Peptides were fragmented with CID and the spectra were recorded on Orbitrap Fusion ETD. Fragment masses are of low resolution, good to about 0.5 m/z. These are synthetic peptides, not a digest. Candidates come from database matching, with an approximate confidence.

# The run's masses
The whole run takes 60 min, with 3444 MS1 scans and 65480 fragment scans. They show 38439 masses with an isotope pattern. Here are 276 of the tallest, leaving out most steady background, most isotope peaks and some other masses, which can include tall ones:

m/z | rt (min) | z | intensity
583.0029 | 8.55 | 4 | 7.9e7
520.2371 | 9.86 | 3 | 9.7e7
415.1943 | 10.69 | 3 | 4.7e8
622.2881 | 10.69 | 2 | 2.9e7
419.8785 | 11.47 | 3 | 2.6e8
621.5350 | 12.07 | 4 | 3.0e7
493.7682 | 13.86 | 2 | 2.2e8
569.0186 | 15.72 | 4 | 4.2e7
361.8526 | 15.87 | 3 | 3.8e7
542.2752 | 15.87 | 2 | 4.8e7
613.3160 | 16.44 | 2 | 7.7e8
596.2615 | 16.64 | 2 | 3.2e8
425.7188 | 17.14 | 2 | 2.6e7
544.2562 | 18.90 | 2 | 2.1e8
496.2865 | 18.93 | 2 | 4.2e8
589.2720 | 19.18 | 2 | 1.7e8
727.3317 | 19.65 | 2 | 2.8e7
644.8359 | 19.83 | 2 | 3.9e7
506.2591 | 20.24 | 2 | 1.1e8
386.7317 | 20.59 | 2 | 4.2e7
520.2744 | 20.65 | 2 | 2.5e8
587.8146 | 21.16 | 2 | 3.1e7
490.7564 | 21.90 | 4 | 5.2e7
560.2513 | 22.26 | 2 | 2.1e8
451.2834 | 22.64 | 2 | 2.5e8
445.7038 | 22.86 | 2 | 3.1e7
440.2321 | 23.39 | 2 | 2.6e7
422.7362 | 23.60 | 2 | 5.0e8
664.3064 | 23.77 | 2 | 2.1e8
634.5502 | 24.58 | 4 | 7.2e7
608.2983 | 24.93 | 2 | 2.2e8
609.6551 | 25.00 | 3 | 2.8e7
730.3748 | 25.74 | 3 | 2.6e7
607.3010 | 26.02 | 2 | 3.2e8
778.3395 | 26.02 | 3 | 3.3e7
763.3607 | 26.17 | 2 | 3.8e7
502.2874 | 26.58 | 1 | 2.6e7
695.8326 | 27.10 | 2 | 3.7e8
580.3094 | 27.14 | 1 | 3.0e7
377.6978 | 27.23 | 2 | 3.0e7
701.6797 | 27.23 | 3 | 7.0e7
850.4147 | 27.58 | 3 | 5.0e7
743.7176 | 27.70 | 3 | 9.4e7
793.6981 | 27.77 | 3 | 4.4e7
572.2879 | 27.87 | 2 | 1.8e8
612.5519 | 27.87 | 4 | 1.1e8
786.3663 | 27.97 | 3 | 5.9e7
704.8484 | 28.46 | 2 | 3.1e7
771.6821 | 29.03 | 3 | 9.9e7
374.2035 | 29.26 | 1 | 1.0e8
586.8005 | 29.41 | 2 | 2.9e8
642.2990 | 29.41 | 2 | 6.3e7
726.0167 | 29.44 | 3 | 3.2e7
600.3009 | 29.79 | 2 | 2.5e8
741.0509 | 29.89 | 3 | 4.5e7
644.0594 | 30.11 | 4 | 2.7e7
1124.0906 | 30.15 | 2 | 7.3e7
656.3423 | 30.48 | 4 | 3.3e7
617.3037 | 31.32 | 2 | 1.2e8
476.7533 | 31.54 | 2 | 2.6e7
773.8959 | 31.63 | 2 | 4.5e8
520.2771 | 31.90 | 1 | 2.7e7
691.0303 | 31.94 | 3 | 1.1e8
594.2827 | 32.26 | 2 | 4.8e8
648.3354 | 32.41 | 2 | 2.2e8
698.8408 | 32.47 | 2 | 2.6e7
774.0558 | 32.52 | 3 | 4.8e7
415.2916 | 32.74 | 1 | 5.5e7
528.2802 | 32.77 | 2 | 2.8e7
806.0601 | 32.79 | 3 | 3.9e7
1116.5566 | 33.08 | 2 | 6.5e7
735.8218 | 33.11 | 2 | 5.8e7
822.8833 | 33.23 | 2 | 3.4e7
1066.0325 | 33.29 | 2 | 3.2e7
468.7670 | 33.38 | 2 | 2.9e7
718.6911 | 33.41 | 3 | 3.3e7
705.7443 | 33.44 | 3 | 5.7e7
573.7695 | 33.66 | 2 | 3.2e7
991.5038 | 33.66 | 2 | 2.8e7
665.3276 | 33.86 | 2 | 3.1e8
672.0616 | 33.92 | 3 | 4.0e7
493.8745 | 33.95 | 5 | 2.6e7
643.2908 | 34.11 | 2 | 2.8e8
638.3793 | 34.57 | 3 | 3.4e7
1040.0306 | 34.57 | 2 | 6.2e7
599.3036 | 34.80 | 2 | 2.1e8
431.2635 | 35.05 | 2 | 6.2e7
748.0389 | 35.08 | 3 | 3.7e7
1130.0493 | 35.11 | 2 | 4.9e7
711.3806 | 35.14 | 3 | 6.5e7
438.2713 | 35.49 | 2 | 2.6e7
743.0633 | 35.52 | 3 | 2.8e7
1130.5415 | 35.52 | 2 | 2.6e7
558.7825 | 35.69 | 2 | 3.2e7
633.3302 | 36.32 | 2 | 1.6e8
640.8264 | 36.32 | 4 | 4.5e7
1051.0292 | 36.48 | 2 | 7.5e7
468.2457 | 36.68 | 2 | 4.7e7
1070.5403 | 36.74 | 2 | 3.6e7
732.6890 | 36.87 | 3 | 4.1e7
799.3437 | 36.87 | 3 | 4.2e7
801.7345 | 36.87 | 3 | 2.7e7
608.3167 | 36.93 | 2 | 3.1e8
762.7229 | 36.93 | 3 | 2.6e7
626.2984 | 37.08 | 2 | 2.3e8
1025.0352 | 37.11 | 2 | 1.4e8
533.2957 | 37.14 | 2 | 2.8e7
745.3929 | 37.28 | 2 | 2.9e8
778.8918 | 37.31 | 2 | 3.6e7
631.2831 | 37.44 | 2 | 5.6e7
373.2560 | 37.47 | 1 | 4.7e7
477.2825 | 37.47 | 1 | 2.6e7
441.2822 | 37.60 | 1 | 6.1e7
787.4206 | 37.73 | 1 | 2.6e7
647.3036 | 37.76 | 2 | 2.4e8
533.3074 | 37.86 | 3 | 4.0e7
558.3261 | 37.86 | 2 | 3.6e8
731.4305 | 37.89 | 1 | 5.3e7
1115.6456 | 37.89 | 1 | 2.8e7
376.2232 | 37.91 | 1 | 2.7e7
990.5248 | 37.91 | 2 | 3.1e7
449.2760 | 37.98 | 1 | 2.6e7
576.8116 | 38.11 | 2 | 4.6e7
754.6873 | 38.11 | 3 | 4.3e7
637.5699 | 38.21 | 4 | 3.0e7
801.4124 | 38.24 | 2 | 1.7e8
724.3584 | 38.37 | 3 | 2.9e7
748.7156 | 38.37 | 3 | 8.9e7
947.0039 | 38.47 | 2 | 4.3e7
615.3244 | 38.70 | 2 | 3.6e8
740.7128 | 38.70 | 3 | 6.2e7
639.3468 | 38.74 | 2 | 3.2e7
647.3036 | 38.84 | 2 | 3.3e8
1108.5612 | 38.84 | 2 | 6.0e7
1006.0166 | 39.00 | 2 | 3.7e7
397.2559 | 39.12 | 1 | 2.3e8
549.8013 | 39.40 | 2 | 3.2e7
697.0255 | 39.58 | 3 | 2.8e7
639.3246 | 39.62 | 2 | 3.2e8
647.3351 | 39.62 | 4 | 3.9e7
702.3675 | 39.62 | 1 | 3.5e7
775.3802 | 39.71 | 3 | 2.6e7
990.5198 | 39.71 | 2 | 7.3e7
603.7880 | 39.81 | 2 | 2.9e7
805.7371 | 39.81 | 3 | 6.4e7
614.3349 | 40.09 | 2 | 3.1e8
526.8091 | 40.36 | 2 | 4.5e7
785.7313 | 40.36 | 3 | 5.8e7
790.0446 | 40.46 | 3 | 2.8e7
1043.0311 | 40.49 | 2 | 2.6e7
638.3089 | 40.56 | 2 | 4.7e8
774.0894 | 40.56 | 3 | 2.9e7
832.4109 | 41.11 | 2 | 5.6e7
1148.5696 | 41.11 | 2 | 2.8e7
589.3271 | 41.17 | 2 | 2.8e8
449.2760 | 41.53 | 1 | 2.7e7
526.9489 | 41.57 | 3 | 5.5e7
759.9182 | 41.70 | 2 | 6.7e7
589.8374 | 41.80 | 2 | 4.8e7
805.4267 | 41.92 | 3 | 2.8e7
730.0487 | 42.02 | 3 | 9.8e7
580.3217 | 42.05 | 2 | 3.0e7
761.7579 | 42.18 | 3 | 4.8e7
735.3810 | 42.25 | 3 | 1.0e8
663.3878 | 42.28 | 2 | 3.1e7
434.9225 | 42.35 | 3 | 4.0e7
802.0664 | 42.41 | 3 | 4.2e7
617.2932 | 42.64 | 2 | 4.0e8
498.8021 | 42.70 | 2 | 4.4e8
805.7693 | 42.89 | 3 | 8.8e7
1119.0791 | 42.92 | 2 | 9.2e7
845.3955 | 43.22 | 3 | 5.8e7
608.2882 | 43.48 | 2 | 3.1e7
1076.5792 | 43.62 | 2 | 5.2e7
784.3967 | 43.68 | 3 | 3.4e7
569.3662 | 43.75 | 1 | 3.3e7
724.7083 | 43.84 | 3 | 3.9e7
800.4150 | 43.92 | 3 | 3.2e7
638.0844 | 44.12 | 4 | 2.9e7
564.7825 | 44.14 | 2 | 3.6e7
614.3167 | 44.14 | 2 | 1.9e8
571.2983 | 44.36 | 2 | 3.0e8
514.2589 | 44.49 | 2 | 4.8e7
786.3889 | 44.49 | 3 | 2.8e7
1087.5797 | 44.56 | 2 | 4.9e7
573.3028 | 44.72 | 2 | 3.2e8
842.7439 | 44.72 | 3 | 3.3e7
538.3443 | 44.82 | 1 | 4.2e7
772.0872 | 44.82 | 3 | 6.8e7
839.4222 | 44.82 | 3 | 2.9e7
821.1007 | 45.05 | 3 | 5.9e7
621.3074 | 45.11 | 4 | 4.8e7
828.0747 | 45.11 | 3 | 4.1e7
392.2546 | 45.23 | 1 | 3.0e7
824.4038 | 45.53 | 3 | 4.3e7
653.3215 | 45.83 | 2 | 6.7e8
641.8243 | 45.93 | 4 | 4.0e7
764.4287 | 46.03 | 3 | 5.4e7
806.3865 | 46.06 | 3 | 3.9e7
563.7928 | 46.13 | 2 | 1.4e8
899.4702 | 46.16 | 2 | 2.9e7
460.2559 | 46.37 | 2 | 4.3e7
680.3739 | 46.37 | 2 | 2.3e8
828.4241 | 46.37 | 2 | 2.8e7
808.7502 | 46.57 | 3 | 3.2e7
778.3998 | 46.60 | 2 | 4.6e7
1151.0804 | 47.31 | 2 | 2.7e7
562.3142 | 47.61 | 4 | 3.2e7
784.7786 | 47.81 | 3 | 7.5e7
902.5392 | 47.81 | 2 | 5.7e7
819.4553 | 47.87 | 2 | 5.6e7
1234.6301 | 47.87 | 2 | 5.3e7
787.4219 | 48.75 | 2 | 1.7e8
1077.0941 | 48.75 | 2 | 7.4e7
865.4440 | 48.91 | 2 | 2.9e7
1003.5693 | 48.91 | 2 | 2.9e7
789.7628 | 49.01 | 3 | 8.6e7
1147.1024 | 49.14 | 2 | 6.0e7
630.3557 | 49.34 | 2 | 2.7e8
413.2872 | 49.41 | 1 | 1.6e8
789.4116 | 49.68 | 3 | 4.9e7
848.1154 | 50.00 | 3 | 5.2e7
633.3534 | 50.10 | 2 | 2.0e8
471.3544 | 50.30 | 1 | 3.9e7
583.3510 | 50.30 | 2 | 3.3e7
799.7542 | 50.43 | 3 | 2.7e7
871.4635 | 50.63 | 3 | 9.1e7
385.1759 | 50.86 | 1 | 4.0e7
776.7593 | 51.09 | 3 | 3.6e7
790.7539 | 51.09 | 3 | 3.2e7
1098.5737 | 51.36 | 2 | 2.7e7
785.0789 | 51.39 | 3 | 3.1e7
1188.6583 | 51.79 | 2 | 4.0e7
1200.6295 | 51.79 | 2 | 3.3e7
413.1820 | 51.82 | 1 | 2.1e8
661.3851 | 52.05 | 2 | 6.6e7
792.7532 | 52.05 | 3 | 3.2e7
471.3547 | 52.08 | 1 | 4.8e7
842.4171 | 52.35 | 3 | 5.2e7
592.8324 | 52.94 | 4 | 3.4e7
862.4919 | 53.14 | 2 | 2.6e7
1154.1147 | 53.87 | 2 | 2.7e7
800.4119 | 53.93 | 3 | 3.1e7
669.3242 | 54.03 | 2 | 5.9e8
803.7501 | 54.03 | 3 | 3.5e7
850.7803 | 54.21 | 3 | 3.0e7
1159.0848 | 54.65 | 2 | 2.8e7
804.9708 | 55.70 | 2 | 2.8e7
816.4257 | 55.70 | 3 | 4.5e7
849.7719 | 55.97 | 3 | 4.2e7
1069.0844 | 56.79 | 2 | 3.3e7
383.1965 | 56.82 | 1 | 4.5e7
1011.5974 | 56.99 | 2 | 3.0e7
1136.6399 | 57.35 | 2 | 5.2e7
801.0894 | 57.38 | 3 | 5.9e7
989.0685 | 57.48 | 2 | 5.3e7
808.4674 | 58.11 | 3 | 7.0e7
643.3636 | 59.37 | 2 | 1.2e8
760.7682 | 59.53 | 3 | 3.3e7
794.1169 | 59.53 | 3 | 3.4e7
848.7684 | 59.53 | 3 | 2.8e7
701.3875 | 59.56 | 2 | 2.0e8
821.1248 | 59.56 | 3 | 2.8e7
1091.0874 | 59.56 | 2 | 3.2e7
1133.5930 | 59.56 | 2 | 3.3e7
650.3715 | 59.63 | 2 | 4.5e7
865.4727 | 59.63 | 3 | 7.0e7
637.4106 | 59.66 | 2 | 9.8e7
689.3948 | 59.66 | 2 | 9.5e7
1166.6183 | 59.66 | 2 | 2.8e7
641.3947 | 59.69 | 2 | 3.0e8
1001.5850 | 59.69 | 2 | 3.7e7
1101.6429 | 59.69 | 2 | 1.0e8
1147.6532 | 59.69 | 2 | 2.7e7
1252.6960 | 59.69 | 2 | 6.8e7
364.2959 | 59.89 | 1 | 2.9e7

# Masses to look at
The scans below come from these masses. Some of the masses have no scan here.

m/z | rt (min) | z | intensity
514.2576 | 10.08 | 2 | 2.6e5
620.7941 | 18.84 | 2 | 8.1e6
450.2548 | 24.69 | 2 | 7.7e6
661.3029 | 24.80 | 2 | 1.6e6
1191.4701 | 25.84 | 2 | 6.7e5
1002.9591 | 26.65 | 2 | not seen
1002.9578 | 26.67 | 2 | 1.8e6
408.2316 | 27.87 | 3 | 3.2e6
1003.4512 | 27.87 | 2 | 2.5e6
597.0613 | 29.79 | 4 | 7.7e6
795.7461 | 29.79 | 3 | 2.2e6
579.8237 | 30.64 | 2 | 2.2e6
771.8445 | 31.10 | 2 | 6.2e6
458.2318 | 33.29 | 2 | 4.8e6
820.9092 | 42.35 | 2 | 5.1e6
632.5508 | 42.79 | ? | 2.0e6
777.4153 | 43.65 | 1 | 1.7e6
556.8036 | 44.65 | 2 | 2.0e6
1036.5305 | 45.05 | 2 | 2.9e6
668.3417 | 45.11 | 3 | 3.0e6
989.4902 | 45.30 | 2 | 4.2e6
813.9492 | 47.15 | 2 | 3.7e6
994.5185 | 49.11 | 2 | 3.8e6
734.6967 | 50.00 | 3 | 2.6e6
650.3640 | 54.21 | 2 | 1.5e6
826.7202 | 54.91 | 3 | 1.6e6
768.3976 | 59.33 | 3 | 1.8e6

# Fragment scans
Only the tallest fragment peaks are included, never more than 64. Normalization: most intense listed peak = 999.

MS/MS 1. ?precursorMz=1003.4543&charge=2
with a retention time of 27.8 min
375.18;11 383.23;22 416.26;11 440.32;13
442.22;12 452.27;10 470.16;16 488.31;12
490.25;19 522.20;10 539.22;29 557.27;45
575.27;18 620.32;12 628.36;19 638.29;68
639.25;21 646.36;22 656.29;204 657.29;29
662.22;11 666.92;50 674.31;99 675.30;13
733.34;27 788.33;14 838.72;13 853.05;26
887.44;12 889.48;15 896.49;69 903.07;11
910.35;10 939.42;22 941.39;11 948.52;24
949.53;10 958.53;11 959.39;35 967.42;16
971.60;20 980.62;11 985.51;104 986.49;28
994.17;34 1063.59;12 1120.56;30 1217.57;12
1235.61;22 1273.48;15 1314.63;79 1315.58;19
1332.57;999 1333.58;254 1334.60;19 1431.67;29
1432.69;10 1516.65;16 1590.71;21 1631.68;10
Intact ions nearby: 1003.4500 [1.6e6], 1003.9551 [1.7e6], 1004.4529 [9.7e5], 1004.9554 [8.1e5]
Identified fragments:
ion	m/z
y4	490.25
b6-H2O	557.27
b7-H2O	656.29
y13++	666.92
b7	674.31
b7 M+1	675.30
y7	733.34
y17++	853.05
y18++	896.49
y9	948.52
y9 M+1	949.53
y11	1120.56
y12	1235.61
b13	1273.48
y13-H2O	1314.63
y13	1332.57
y13 M+1	1333.58
y14	1431.67
y14 M+1	1432.69
b16	1516.65
b17	1631.68
Putative peptide: DVSEGSVPN(+0.98)GDSQSGVDSLR
ID confidence: very strong

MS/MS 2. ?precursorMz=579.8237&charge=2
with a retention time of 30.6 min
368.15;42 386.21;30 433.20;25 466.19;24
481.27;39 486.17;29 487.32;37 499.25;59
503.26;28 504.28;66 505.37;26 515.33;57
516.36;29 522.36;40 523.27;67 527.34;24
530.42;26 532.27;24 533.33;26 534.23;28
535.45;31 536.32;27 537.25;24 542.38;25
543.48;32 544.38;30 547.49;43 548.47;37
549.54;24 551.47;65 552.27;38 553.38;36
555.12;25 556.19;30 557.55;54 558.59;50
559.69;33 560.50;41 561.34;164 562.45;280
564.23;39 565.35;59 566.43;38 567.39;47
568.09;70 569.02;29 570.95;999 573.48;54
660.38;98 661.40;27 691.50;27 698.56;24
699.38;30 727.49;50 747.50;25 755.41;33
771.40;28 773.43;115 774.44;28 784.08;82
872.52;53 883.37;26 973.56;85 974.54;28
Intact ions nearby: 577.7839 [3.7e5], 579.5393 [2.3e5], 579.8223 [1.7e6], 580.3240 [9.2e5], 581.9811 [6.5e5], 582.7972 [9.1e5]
Identified fragments:
ion	m/z
b4-H2O	368.15
b4	386.21
y4-NH3	433.20
b5-H2O	481.27
b5	499.25
parent-H2O++	570.95
y6	660.38
y6 M+1	661.40
b7-H2O	691.50
y7-H2O	755.41
y7	773.43
y7 M+1	774.44
y8	872.52
y9	973.56
y9 M+1	974.54
Putative peptide: GQTVLPLTSDK
ID confidence: strong

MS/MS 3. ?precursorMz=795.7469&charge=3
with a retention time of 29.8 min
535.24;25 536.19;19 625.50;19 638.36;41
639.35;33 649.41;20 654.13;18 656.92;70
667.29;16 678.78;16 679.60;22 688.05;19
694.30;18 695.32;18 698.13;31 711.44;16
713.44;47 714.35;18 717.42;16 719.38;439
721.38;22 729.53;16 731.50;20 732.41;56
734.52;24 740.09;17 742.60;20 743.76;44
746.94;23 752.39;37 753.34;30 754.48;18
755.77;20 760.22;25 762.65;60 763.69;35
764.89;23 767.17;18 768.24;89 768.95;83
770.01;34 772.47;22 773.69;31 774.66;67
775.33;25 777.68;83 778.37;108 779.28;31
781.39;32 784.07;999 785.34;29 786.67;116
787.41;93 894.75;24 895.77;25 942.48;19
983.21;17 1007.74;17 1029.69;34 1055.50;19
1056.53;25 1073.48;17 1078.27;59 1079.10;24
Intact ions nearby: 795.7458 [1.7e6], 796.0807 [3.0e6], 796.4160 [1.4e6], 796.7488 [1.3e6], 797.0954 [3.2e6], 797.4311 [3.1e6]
Identified fragments:
ion	m/z
y11++	656.92
y19+++	719.38
y18++	1029.69
Putative peptide: ETPPTAHLILPEQHM(+15.99)SLAQQK
ID confidence: strong

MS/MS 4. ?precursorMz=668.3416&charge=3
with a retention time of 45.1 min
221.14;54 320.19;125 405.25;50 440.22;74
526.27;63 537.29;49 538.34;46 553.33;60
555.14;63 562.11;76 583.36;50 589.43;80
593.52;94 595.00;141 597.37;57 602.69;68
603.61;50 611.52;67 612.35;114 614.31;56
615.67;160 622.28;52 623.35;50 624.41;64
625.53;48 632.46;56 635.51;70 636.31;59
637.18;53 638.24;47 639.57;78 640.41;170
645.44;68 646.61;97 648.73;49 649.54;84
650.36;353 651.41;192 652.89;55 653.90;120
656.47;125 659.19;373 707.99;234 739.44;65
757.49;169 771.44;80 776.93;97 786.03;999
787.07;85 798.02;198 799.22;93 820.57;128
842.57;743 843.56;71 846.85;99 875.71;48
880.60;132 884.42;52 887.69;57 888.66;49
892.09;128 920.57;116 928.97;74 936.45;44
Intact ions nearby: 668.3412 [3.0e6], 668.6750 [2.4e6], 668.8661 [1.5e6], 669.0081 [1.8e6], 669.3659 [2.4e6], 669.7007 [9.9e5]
Identified fragments:
ion	m/z
b2	221.14
b3	320.19
y4	526.27
b6	589.43
y12++	707.99
b14++	739.44
y13++	757.49
y14-H2O++	776.93
y14++	786.03
y15++	842.57
y16++	892.09
y17++	920.57
b17++	928.97
Putative peptide: YGVLGVLDHLHGTDTMFK
ID confidence: very strong

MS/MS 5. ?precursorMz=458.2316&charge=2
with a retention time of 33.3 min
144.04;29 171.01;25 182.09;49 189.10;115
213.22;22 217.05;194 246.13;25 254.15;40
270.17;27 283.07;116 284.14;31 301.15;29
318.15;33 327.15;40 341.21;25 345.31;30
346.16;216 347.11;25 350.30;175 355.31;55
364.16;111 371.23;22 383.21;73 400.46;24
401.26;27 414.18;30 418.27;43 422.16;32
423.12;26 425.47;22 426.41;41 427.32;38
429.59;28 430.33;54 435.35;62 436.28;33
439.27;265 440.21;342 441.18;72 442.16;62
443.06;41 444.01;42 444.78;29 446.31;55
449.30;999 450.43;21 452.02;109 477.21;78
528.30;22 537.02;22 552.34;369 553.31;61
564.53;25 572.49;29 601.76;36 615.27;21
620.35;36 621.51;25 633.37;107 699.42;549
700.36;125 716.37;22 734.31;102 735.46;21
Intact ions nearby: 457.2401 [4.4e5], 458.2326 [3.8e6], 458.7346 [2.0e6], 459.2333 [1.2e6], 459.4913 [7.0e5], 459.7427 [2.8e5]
Identified fragments:
ion	m/z
y1	182.09
a2	189.10
b2	217.05
y2	283.07
b3-H2O	346.16
y5++	350.30
b3	364.16
y3-NH3	422.16
y3	439.27
parent-H2O++	449.30
b4	477.21
y4	552.34
y4 M+1	553.31
b5-H2O	615.27
b5	633.37
y5	699.42
y5 M+1	700.36
b6-H2O	716.37
b6	734.31
b6 M+1	735.46
Putative peptide: DTFLRTY
ID confidence: very strong

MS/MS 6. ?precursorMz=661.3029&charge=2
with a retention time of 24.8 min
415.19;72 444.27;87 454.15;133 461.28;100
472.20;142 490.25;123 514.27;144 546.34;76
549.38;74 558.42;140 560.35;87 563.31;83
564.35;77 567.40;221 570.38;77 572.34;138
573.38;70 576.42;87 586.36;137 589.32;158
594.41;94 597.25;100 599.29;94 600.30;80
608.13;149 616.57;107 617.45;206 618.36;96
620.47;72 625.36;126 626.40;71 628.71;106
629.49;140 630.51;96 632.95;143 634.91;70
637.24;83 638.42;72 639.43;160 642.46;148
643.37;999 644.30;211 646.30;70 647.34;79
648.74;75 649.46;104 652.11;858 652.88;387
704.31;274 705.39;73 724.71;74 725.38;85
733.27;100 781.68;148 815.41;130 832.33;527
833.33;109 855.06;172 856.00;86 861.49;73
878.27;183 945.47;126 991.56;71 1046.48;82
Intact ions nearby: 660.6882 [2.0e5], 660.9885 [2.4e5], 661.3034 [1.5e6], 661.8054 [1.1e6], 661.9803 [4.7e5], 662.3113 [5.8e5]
Identified fragments:
ion	m/z
y4	461.28
b5-H2O	472.20
b5	490.25
y10++	567.40
y5	589.32
parent-H2O++	652.11
y6	704.31
b7	733.27
y7	832.33
y7 M+1	833.33
b8	861.49
y8	945.47
b9-NH3	991.56
y9	1046.48
Putative peptide: TSSTIQDQFHSA
ID confidence: very strong

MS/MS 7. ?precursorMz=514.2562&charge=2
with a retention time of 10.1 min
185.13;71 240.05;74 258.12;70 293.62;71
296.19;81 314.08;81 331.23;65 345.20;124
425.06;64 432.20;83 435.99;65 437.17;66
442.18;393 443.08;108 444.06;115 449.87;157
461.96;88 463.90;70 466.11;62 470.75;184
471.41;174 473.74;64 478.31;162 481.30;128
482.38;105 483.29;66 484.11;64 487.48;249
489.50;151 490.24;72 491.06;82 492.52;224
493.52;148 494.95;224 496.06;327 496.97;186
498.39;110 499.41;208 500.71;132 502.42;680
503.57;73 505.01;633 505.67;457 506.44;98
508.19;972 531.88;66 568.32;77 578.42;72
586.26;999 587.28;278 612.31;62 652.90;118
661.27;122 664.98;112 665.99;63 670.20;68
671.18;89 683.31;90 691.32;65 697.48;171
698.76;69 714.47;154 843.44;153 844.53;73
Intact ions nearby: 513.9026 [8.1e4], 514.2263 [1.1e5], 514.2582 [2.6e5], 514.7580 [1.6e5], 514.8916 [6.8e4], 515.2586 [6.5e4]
Identified fragments:
ion	m/z
b2	185.13
y6++	293.62
b3-H2O	296.19
b3	314.08
y3	345.20
y4	432.20
b4	442.18
b4 M+1	443.08
y9++	470.75
parent-H2O++	505.01
y6	586.26
y6 M+1	587.28
b7	683.31
y7	714.47
y8	843.44
y8 M+1	844.53
Putative peptide: SPEQPGSPTK
ID confidence: very strong

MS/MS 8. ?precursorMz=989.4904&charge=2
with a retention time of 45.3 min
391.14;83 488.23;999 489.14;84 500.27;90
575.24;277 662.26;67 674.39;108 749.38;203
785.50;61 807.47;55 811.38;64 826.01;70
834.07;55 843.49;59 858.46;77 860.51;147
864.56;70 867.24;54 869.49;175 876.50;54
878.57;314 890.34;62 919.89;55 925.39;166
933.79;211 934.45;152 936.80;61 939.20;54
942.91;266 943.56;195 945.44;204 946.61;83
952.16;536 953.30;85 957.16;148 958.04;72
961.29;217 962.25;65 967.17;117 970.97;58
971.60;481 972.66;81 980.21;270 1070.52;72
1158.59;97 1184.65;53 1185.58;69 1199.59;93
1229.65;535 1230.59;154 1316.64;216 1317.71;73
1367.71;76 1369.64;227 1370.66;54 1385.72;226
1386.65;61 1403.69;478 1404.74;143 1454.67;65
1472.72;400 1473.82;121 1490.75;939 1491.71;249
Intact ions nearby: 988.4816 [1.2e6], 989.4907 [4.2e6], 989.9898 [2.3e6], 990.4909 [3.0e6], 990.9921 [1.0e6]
Identified fragments:
ion	m/z
y4	391.14
y5	488.23
y5 M+1	489.14
y6	575.24
y7	662.26
y8	749.38
b17++	878.57
b8-H2O	890.34
b18++	952.16
y11	1070.52
b10	1158.59
y12	1199.59
b11	1229.65
b11 M+1	1230.59
b12	1316.64
b12 M+1	1317.71
y14	1369.64
y14 M+1	1370.66
b13-H2O	1385.72
b13	1403.69
b13 M+1	1404.74
b14-H2O	1472.72
b14-H2O M+1	1473.82
b14	1490.75
b14 M+1	1491.71
Putative peptide: YFAQVGLEHLASSSPPAFG
ID confidence: very strong

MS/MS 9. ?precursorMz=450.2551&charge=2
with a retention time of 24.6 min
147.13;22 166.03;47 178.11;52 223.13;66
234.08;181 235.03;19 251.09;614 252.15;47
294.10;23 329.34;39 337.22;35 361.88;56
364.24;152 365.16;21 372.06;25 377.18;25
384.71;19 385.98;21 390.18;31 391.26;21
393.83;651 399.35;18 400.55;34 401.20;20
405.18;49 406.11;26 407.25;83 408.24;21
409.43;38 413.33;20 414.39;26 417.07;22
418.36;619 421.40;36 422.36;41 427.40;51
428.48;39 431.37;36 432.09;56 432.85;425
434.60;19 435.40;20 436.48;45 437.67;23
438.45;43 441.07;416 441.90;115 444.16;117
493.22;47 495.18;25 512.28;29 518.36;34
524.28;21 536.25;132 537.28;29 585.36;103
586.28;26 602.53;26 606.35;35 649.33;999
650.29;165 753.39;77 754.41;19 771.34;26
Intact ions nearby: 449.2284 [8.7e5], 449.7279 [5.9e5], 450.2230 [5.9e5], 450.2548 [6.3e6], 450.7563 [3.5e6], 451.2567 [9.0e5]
Identified fragments:
ion	m/z
y1	147.13
a2	223.13
b2-NH3	234.08
b2	251.09
y2	294.10
b3	364.24
b3 M+1	365.16
y3-NH3	390.18
y6++	393.83
y3	407.25
y3 M+1	408.24
parent-H2O++	441.07
b4	493.22
y4	536.25
y4 M+1	537.28
b5	606.35
y5	649.33
y5 M+1	650.29
b6	753.39
b6 M+1	754.41
Putative peptide: LHLEIM(+15.99)K
ID confidence: very strong

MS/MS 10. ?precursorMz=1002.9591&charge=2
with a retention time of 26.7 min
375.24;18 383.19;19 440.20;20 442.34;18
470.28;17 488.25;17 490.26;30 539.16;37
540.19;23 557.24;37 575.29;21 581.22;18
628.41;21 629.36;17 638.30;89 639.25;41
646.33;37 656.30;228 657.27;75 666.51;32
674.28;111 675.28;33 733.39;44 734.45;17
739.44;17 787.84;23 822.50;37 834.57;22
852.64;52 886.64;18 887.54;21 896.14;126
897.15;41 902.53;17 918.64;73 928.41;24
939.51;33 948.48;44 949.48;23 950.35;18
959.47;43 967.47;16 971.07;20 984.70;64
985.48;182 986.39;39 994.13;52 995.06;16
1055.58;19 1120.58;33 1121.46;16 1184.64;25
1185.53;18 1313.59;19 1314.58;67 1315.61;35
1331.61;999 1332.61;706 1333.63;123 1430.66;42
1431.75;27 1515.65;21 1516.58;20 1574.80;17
Relative to scan 1, this peptide measures about 0.99 Da lighter. Recurring here: that scan's b7, y4, y7, y9, y11, y13++ and y18++.
Identified fragments:
ion	m/z
y3	375.24
y4	490.26
b6-H2O	557.24
b6	575.29
y6-H2O	628.41
b7-H2O	656.30
b7-H2O M+1	657.27
y13++	666.51
b7	674.28
b7 M+1	675.28
y7	733.39
y7 M+1	734.45
y16++	787.84
y18++	896.14
y9	948.48
y9 M+1	949.48
parent-H2O++	994.13
y11	1120.58
y11 M+1	1121.46
y13-H2O	1313.59
y13-NH3	1314.58
y13-NH3 M+1	1315.61
y13	1331.61
y13 M+1	1332.61
y14	1430.66
y14 M+1	1431.75
b16	1515.65
b16 M+1	1516.58
Putative peptide: DVSEGSVPNGDSQSGVDSLR
ID confidence: very strong

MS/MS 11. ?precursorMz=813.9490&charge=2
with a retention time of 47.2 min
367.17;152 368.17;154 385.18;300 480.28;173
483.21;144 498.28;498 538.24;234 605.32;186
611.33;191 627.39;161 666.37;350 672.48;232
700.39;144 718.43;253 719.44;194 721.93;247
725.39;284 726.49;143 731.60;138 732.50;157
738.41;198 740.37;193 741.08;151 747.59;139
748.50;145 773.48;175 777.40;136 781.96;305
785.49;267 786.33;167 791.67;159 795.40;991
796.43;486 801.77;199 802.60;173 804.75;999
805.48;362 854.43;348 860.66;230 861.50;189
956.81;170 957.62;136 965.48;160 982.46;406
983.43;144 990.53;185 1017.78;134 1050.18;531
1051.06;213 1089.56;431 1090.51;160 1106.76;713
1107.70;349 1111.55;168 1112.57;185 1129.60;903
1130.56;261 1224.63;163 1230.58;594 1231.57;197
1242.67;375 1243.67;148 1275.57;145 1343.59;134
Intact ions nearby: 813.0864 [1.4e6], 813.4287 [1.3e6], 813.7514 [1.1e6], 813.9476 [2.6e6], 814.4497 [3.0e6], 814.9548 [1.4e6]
Identified fragments:
ion	m/z
y3-H2O	367.17
y3-NH3	368.17
y3	385.18
b5-H2O or y4-H2O	480.28
y4 or b5	498.28
y5	611.33
b6-H2O	627.39
y11++	672.48
y12++	721.93
y6	725.39
y6 M+1	726.49
b7	773.48
parent-H2O++	804.75
y7	854.43
y8-NH3	965.48
y8	982.46
y8 M+1	983.43
b10-H2O or y9-H2O	1111.55
b10-NH3 or y9-NH3	1112.57
y9	1129.60
y9 M+1	1130.56
b11-H2O	1224.63
y10	1230.58
y10 M+1	1231.57
b11	1242.67
b11 M+1	1243.67
y11	1343.59
Putative peptide: LAVLTFQENLIQTH
ID confidence: very strong

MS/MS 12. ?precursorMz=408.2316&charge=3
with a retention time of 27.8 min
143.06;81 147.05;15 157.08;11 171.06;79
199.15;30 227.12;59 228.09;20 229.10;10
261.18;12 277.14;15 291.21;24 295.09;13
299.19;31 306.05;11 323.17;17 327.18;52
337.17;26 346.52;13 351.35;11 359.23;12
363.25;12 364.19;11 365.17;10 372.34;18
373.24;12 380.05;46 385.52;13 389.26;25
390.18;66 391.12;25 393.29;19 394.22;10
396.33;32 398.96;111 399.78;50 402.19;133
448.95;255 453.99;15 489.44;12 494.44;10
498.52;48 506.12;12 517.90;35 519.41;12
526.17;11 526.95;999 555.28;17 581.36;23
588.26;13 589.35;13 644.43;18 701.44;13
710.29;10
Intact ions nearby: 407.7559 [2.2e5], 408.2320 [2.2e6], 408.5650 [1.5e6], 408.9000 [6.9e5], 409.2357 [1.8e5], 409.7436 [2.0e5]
Identified fragments:
ion	m/z
a2	143.06
b2	171.06
y5++	291.21
a4	299.19
b4	327.18
parent-H2O+++	402.19
y8++	448.95
y9++	498.52
y10-H2O++	517.90
y10++	526.95
y5	581.36
Putative peptide: GIGVSVEPHLSK
ID confidence: very strong

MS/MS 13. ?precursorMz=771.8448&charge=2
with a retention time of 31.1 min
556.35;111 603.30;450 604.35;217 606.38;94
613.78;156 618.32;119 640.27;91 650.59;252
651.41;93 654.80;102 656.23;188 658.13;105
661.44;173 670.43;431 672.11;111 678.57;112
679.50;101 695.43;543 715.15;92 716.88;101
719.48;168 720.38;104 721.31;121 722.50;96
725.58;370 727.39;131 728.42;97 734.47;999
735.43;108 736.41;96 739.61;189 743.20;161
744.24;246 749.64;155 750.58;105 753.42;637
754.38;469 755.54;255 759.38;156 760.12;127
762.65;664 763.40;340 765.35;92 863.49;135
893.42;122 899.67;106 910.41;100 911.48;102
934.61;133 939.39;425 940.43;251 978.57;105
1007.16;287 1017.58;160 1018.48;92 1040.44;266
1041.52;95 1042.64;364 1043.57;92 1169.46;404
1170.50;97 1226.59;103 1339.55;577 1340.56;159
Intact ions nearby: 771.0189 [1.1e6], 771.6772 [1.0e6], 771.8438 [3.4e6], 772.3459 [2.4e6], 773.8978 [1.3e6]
Identified fragments:
ion	m/z
y10++ or b10++	613.78
b11++	670.43
b12++	734.47
parent-H2O++	762.65
b6	765.35
b7	893.42
y8	934.61
b8	1040.44
b8 M+1	1041.52
b9	1169.46
b9 M+1	1170.50
y10 or b10	1226.59
b11	1339.55
b11 M+1	1340.56
Putative peptide: NDSEYRQFEGLQG
ID confidence: very strong

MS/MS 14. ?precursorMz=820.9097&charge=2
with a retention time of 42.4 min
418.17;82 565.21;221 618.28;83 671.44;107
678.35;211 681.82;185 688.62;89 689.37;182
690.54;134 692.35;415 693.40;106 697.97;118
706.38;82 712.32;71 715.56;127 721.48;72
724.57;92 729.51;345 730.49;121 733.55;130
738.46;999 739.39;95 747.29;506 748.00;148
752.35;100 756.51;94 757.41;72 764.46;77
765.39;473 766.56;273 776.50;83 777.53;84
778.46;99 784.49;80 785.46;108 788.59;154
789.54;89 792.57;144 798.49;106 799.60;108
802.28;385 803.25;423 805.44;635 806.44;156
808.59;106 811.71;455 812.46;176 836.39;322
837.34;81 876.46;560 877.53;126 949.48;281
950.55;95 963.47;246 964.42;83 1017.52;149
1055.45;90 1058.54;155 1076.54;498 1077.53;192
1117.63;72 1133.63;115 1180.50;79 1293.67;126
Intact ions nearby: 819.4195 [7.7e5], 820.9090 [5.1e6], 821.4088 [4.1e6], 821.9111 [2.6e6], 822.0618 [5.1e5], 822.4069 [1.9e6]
Identified fragments:
ion	m/z
y5	565.21
y6	678.35
b6	692.35
b6 M+1	693.40
b14++ or y7-H2O	747.29
y7	765.39
y7 M+1	766.56
b7	805.44
b7 M+1	806.44
parent-H2O++	811.71
y8	836.39
y8 M+1	837.34
b8	876.46
b8 M+1	877.53
y9	949.48
y9 M+1	950.55
b9	963.47
b9 M+1	964.42
b10-H2O	1058.54
b10	1076.54
b10 M+1	1077.53
b11	1133.63
b12	1293.67
Putative peptide: HNLNNVIASLGC(+57.02)TVE
ID confidence: very strong

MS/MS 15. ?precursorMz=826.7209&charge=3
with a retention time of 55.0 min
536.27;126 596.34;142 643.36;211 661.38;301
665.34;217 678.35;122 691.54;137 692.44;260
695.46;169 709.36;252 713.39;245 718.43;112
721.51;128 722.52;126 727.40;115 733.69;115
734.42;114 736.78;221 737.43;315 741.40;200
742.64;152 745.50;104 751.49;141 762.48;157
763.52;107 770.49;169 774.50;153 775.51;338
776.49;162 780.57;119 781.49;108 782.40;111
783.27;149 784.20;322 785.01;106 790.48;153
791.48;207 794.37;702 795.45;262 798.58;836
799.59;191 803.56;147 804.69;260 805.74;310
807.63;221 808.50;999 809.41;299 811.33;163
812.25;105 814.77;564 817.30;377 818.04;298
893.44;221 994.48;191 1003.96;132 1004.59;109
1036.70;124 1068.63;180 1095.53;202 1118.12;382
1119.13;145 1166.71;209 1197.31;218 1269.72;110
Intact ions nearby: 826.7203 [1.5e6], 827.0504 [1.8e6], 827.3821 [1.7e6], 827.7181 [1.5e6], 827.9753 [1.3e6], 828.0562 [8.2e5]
Identified fragments:
ion	m/z
y4	536.27
y5	665.34
y11++	678.35
b12++	692.44
y6	794.37
y6 M+1	795.45
y7	893.44
y8	994.48
b18++	1036.70
y9	1095.53
b20++	1166.71
Putative peptide: GSTSYHDFLDFLTTVEEELM(+15.99)K
ID confidence: strong

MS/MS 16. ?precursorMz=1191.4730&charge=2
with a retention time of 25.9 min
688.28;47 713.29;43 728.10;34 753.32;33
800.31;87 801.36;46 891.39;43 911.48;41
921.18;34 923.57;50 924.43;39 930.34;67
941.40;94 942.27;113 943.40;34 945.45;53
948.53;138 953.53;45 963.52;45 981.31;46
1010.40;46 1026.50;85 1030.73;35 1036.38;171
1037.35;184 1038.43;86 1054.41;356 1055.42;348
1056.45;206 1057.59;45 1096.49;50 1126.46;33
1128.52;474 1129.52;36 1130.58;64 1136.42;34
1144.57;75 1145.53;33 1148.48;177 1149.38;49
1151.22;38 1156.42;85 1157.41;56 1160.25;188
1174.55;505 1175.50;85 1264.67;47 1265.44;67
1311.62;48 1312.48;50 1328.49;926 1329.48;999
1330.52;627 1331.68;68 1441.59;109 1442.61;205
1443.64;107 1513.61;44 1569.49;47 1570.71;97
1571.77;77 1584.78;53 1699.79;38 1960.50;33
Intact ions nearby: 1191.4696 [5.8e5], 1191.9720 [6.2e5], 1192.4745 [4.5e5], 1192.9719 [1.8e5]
Identified fragments:
ion	m/z
y6	713.29
y7	800.31
y7 M+1	801.36
b8	941.40
a9	1026.50
b9-H2O	1036.38
b9	1054.41
y10-H2O	1126.46
y10	1144.57
y10 M+1	1145.53
y12	1328.49
y13	1441.59
Putative peptide: YC(+57.02)VTC(+57.02)EGALPSSQESM(+15.99)C(+57.02)SGDK
ID confidence: strong

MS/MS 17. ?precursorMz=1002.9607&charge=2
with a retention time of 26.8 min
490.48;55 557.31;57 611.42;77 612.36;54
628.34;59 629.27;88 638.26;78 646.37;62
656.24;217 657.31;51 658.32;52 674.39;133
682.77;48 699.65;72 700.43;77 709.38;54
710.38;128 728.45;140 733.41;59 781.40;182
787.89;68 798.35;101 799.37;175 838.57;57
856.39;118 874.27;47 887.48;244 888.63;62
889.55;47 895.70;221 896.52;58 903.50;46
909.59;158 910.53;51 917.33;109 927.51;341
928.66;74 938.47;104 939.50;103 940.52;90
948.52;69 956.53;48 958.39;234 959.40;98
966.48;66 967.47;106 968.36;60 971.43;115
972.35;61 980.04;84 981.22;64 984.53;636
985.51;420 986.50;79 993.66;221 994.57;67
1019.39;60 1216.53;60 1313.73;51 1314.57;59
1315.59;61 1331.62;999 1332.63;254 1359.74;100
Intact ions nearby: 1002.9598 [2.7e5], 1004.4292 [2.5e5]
The same precursor as scan 10 and at about the same time. Shared peaks include that scan's b7, y4, y7, y9 and y13.
Identified fragments:
ion	m/z
y4	490.48
b6-H2O	557.31
y6-H2O	628.34
y6-NH3	629.27
b7-H2O	656.24
b7-H2O M+1	657.31
b7	674.39
y7	733.41
y9	948.52
y12-H2O	1216.53
y13-H2O	1313.73
y13-NH3	1314.57
y13	1331.62
y13 M+1	1332.63
b14	1359.74
Putative peptide: DVSEGSVPNGDSQSGVDSLR
ID confidence: strong

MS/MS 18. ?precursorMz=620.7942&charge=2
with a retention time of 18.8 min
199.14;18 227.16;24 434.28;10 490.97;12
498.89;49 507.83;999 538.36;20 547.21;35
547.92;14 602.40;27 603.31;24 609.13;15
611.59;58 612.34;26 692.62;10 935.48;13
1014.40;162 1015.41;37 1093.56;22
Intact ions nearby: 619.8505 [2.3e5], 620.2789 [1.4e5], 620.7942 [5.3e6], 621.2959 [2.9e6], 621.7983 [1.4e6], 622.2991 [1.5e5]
Identified fragments:
ion	m/z
a2	199.14
b2	227.16
y10-H2O++	498.89
y10++	507.83
b11-H2O++	538.36
b11++	547.21
b9	935.48
y10	1014.40
y10 M+1	1015.41
b11	1093.56
Putative peptide: LLPSANHSDSAE
ID confidence: strong

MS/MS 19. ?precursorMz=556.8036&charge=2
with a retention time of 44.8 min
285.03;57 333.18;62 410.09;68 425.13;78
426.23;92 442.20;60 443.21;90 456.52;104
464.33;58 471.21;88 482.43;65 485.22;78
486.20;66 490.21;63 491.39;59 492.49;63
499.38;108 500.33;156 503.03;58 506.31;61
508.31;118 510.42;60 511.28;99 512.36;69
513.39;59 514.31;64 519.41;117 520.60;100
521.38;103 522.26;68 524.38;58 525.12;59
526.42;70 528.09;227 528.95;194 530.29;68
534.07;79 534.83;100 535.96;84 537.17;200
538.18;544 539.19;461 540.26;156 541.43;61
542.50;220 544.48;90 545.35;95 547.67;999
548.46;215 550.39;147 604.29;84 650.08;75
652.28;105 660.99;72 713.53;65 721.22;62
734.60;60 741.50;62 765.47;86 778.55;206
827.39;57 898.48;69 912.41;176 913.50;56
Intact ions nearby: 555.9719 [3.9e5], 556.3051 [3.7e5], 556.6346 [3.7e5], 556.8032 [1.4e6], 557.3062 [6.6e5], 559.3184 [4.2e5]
Identified fragments: none
Putative peptide: no peptide assigned

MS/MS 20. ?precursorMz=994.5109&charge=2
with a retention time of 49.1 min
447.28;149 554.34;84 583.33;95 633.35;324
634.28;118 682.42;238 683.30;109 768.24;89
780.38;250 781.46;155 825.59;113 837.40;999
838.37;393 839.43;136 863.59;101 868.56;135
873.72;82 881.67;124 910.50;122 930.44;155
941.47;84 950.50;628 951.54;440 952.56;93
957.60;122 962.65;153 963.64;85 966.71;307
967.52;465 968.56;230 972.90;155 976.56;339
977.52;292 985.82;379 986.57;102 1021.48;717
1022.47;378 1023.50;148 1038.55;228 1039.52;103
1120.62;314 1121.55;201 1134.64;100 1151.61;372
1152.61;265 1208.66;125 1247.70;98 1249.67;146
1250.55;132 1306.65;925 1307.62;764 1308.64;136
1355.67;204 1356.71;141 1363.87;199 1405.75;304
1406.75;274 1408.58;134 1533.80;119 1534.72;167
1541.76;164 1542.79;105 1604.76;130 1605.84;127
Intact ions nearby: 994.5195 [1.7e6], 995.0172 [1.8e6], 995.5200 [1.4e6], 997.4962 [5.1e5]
Identified fragments:
ion	m/z
y4	447.28
b6	583.33
y5	633.35
y5 M+1	634.28
b7	682.42
b7 M+1	683.30
y6	780.38
y6 M+1	781.46
y7	837.40
y7 M+1	838.37
b9	868.56
y8	950.50
y8 M+1	951.54
b10	967.52
b10 M+1	968.56
parent-H2O++	985.82
y9	1021.48
y9 M+1	1022.47
b11	1038.55
b11 M+1	1039.52
y10	1120.62
y10 M+1	1121.55
b12-NH3	1134.64
b12	1151.61
b12 M+1	1152.61
b13	1208.66
y11	1249.67
y11 M+1	1250.55
y12	1306.65
y12 M+1	1307.62
b14	1355.67
b14 M+1	1356.71
y13	1405.75
y13 M+1	1406.75
y14	1533.80
b15	1541.76
b15 M+1	1542.79
y15	1604.76
y15 M+1	1605.84
Putative peptide: LQAAAQVGEVALGFWGQDK
ID confidence: strong

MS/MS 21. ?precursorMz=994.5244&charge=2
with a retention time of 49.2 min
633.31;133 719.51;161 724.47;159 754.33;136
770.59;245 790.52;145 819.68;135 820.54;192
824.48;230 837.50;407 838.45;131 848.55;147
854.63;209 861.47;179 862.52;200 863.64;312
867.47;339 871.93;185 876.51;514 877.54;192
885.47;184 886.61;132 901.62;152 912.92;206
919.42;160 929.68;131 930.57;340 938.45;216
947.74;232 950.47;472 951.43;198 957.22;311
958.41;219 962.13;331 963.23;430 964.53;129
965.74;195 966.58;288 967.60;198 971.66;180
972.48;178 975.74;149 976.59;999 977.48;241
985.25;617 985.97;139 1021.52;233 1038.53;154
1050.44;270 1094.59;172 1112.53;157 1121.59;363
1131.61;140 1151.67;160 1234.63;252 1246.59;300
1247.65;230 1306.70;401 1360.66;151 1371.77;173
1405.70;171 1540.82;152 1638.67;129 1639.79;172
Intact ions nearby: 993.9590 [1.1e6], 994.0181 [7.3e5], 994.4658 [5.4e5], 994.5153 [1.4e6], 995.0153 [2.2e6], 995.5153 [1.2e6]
Same precursor as scan 20 and at about the same time. Recurring here: scan 20's b11, b12, y5, y7, y8, y9, y12 and y13.
Identified fragments:
ion	m/z
y5	633.31
y7	837.50
y7 M+1	838.45
y8	950.47
y8 M+1	951.43
parent-H2O++	985.25
y9	1021.52
b11	1038.53
b12	1151.67
y12	1306.70
y13	1405.70
Putative peptide: LQAAAQVGEVALGFWGQDK
ID confidence: moderate

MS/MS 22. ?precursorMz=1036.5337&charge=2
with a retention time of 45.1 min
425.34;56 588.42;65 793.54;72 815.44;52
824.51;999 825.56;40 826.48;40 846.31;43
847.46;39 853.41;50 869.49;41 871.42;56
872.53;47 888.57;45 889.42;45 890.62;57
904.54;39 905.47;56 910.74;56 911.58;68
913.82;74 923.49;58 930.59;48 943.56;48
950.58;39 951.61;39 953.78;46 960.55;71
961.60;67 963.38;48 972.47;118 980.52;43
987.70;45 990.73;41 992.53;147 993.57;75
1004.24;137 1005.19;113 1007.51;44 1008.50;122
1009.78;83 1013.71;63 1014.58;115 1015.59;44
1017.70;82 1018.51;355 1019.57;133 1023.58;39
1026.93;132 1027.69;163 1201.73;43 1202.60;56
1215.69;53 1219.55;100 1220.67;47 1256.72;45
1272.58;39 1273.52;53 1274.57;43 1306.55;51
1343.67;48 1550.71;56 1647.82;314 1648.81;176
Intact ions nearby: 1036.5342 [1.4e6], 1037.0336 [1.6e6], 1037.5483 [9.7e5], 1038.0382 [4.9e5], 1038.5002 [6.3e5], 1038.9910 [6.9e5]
Identified fragments:
ion	m/z
b4	425.34
y6	588.42
y16++	824.51
b8	853.41
y9-NH3	943.56
y9	960.55
parent-H2O++	1027.69
y12-H2O	1201.73
y12-NH3	1202.60
y12	1219.55
y12 M+1	1220.67
y13	1306.55
y15	1550.71
y16	1647.82
y16 M+1	1648.81
Putative peptide: VVEPPPFSGSDLC(+57.02)VAGVSVR
ID confidence: strong

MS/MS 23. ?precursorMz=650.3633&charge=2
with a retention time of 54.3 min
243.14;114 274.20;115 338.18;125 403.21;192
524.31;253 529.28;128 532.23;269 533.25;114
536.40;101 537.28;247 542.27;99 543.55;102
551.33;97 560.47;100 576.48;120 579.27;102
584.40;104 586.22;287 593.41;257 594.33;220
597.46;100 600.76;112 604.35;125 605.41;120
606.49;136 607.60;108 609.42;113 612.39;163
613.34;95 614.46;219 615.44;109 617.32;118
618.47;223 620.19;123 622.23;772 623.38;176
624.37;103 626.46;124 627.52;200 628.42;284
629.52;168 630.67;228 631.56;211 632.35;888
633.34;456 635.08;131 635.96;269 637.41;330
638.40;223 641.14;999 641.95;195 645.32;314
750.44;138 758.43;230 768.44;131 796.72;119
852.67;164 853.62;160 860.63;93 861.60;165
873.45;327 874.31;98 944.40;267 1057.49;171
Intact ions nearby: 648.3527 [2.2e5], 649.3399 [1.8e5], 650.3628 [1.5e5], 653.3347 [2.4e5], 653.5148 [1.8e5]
Identified fragments:
ion	m/z
b2	243.14
y2	274.20
b3-H2O	338.18
y3	403.21
b5-H2O	524.31
y9++	529.28
y4	532.23
y4 M+1	533.25
b5	542.27
b6-H2O	637.41
parent-H2O++	641.14
y5	645.32
b7-H2O	750.44
y6	758.43
b7	768.44
y7	873.45
y7 M+1	874.31
y8	944.40
y9	1057.49
Putative peptide: ELLADILEEVR
ID confidence: very strong

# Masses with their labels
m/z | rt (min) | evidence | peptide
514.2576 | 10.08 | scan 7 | SPEQPGSPTK
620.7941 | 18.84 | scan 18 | LLPSANHSDSAE
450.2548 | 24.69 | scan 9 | LHLEIM(+15.99)K
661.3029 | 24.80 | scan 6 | TSSTIQDQFHSA
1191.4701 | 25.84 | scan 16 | YC(+57.02)VTC(+57.02)EGALPSSQESM(+15.99)C(+57.02)SGDK
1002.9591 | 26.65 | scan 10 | DVSEGSVPNGDSQSGVDSLR
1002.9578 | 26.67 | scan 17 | DVSEGSVPNGDSQSGVDSLR
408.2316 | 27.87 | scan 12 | GIGVSVEPHLSK
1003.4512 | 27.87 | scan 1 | DVSEGSVPN(+0.98)GDSQSGVDSLR
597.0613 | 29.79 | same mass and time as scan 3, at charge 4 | ETPPTAHLILPEQHM(+15.99)SLAQQK
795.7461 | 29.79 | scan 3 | ETPPTAHLILPEQHM(+15.99)SLAQQK
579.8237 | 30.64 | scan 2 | GQTVLPLTSDK
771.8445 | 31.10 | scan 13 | NDSEYRQFEGLQG
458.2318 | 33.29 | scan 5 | DTFLRTY
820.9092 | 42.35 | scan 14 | HNLNNVIASLGC(+57.02)TVE
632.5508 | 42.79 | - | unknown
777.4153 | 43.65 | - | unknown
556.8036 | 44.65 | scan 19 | unknown
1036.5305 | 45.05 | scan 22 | VVEPPPFSGSDLC(+57.02)VAGVSVR
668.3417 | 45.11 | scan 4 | YGVLGVLDHLHGTDTMFK
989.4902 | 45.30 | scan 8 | YFAQVGLEHLASSSPPAFG
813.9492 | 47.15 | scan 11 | LAVLTFQENLIQTH
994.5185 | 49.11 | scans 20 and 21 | LQAAAQVGEVALGFWGQDK
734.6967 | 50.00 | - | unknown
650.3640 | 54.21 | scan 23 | ELLADILEEVR
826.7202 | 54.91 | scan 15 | GSTSYHDFLDFLTTVEEELM(+15.99)K
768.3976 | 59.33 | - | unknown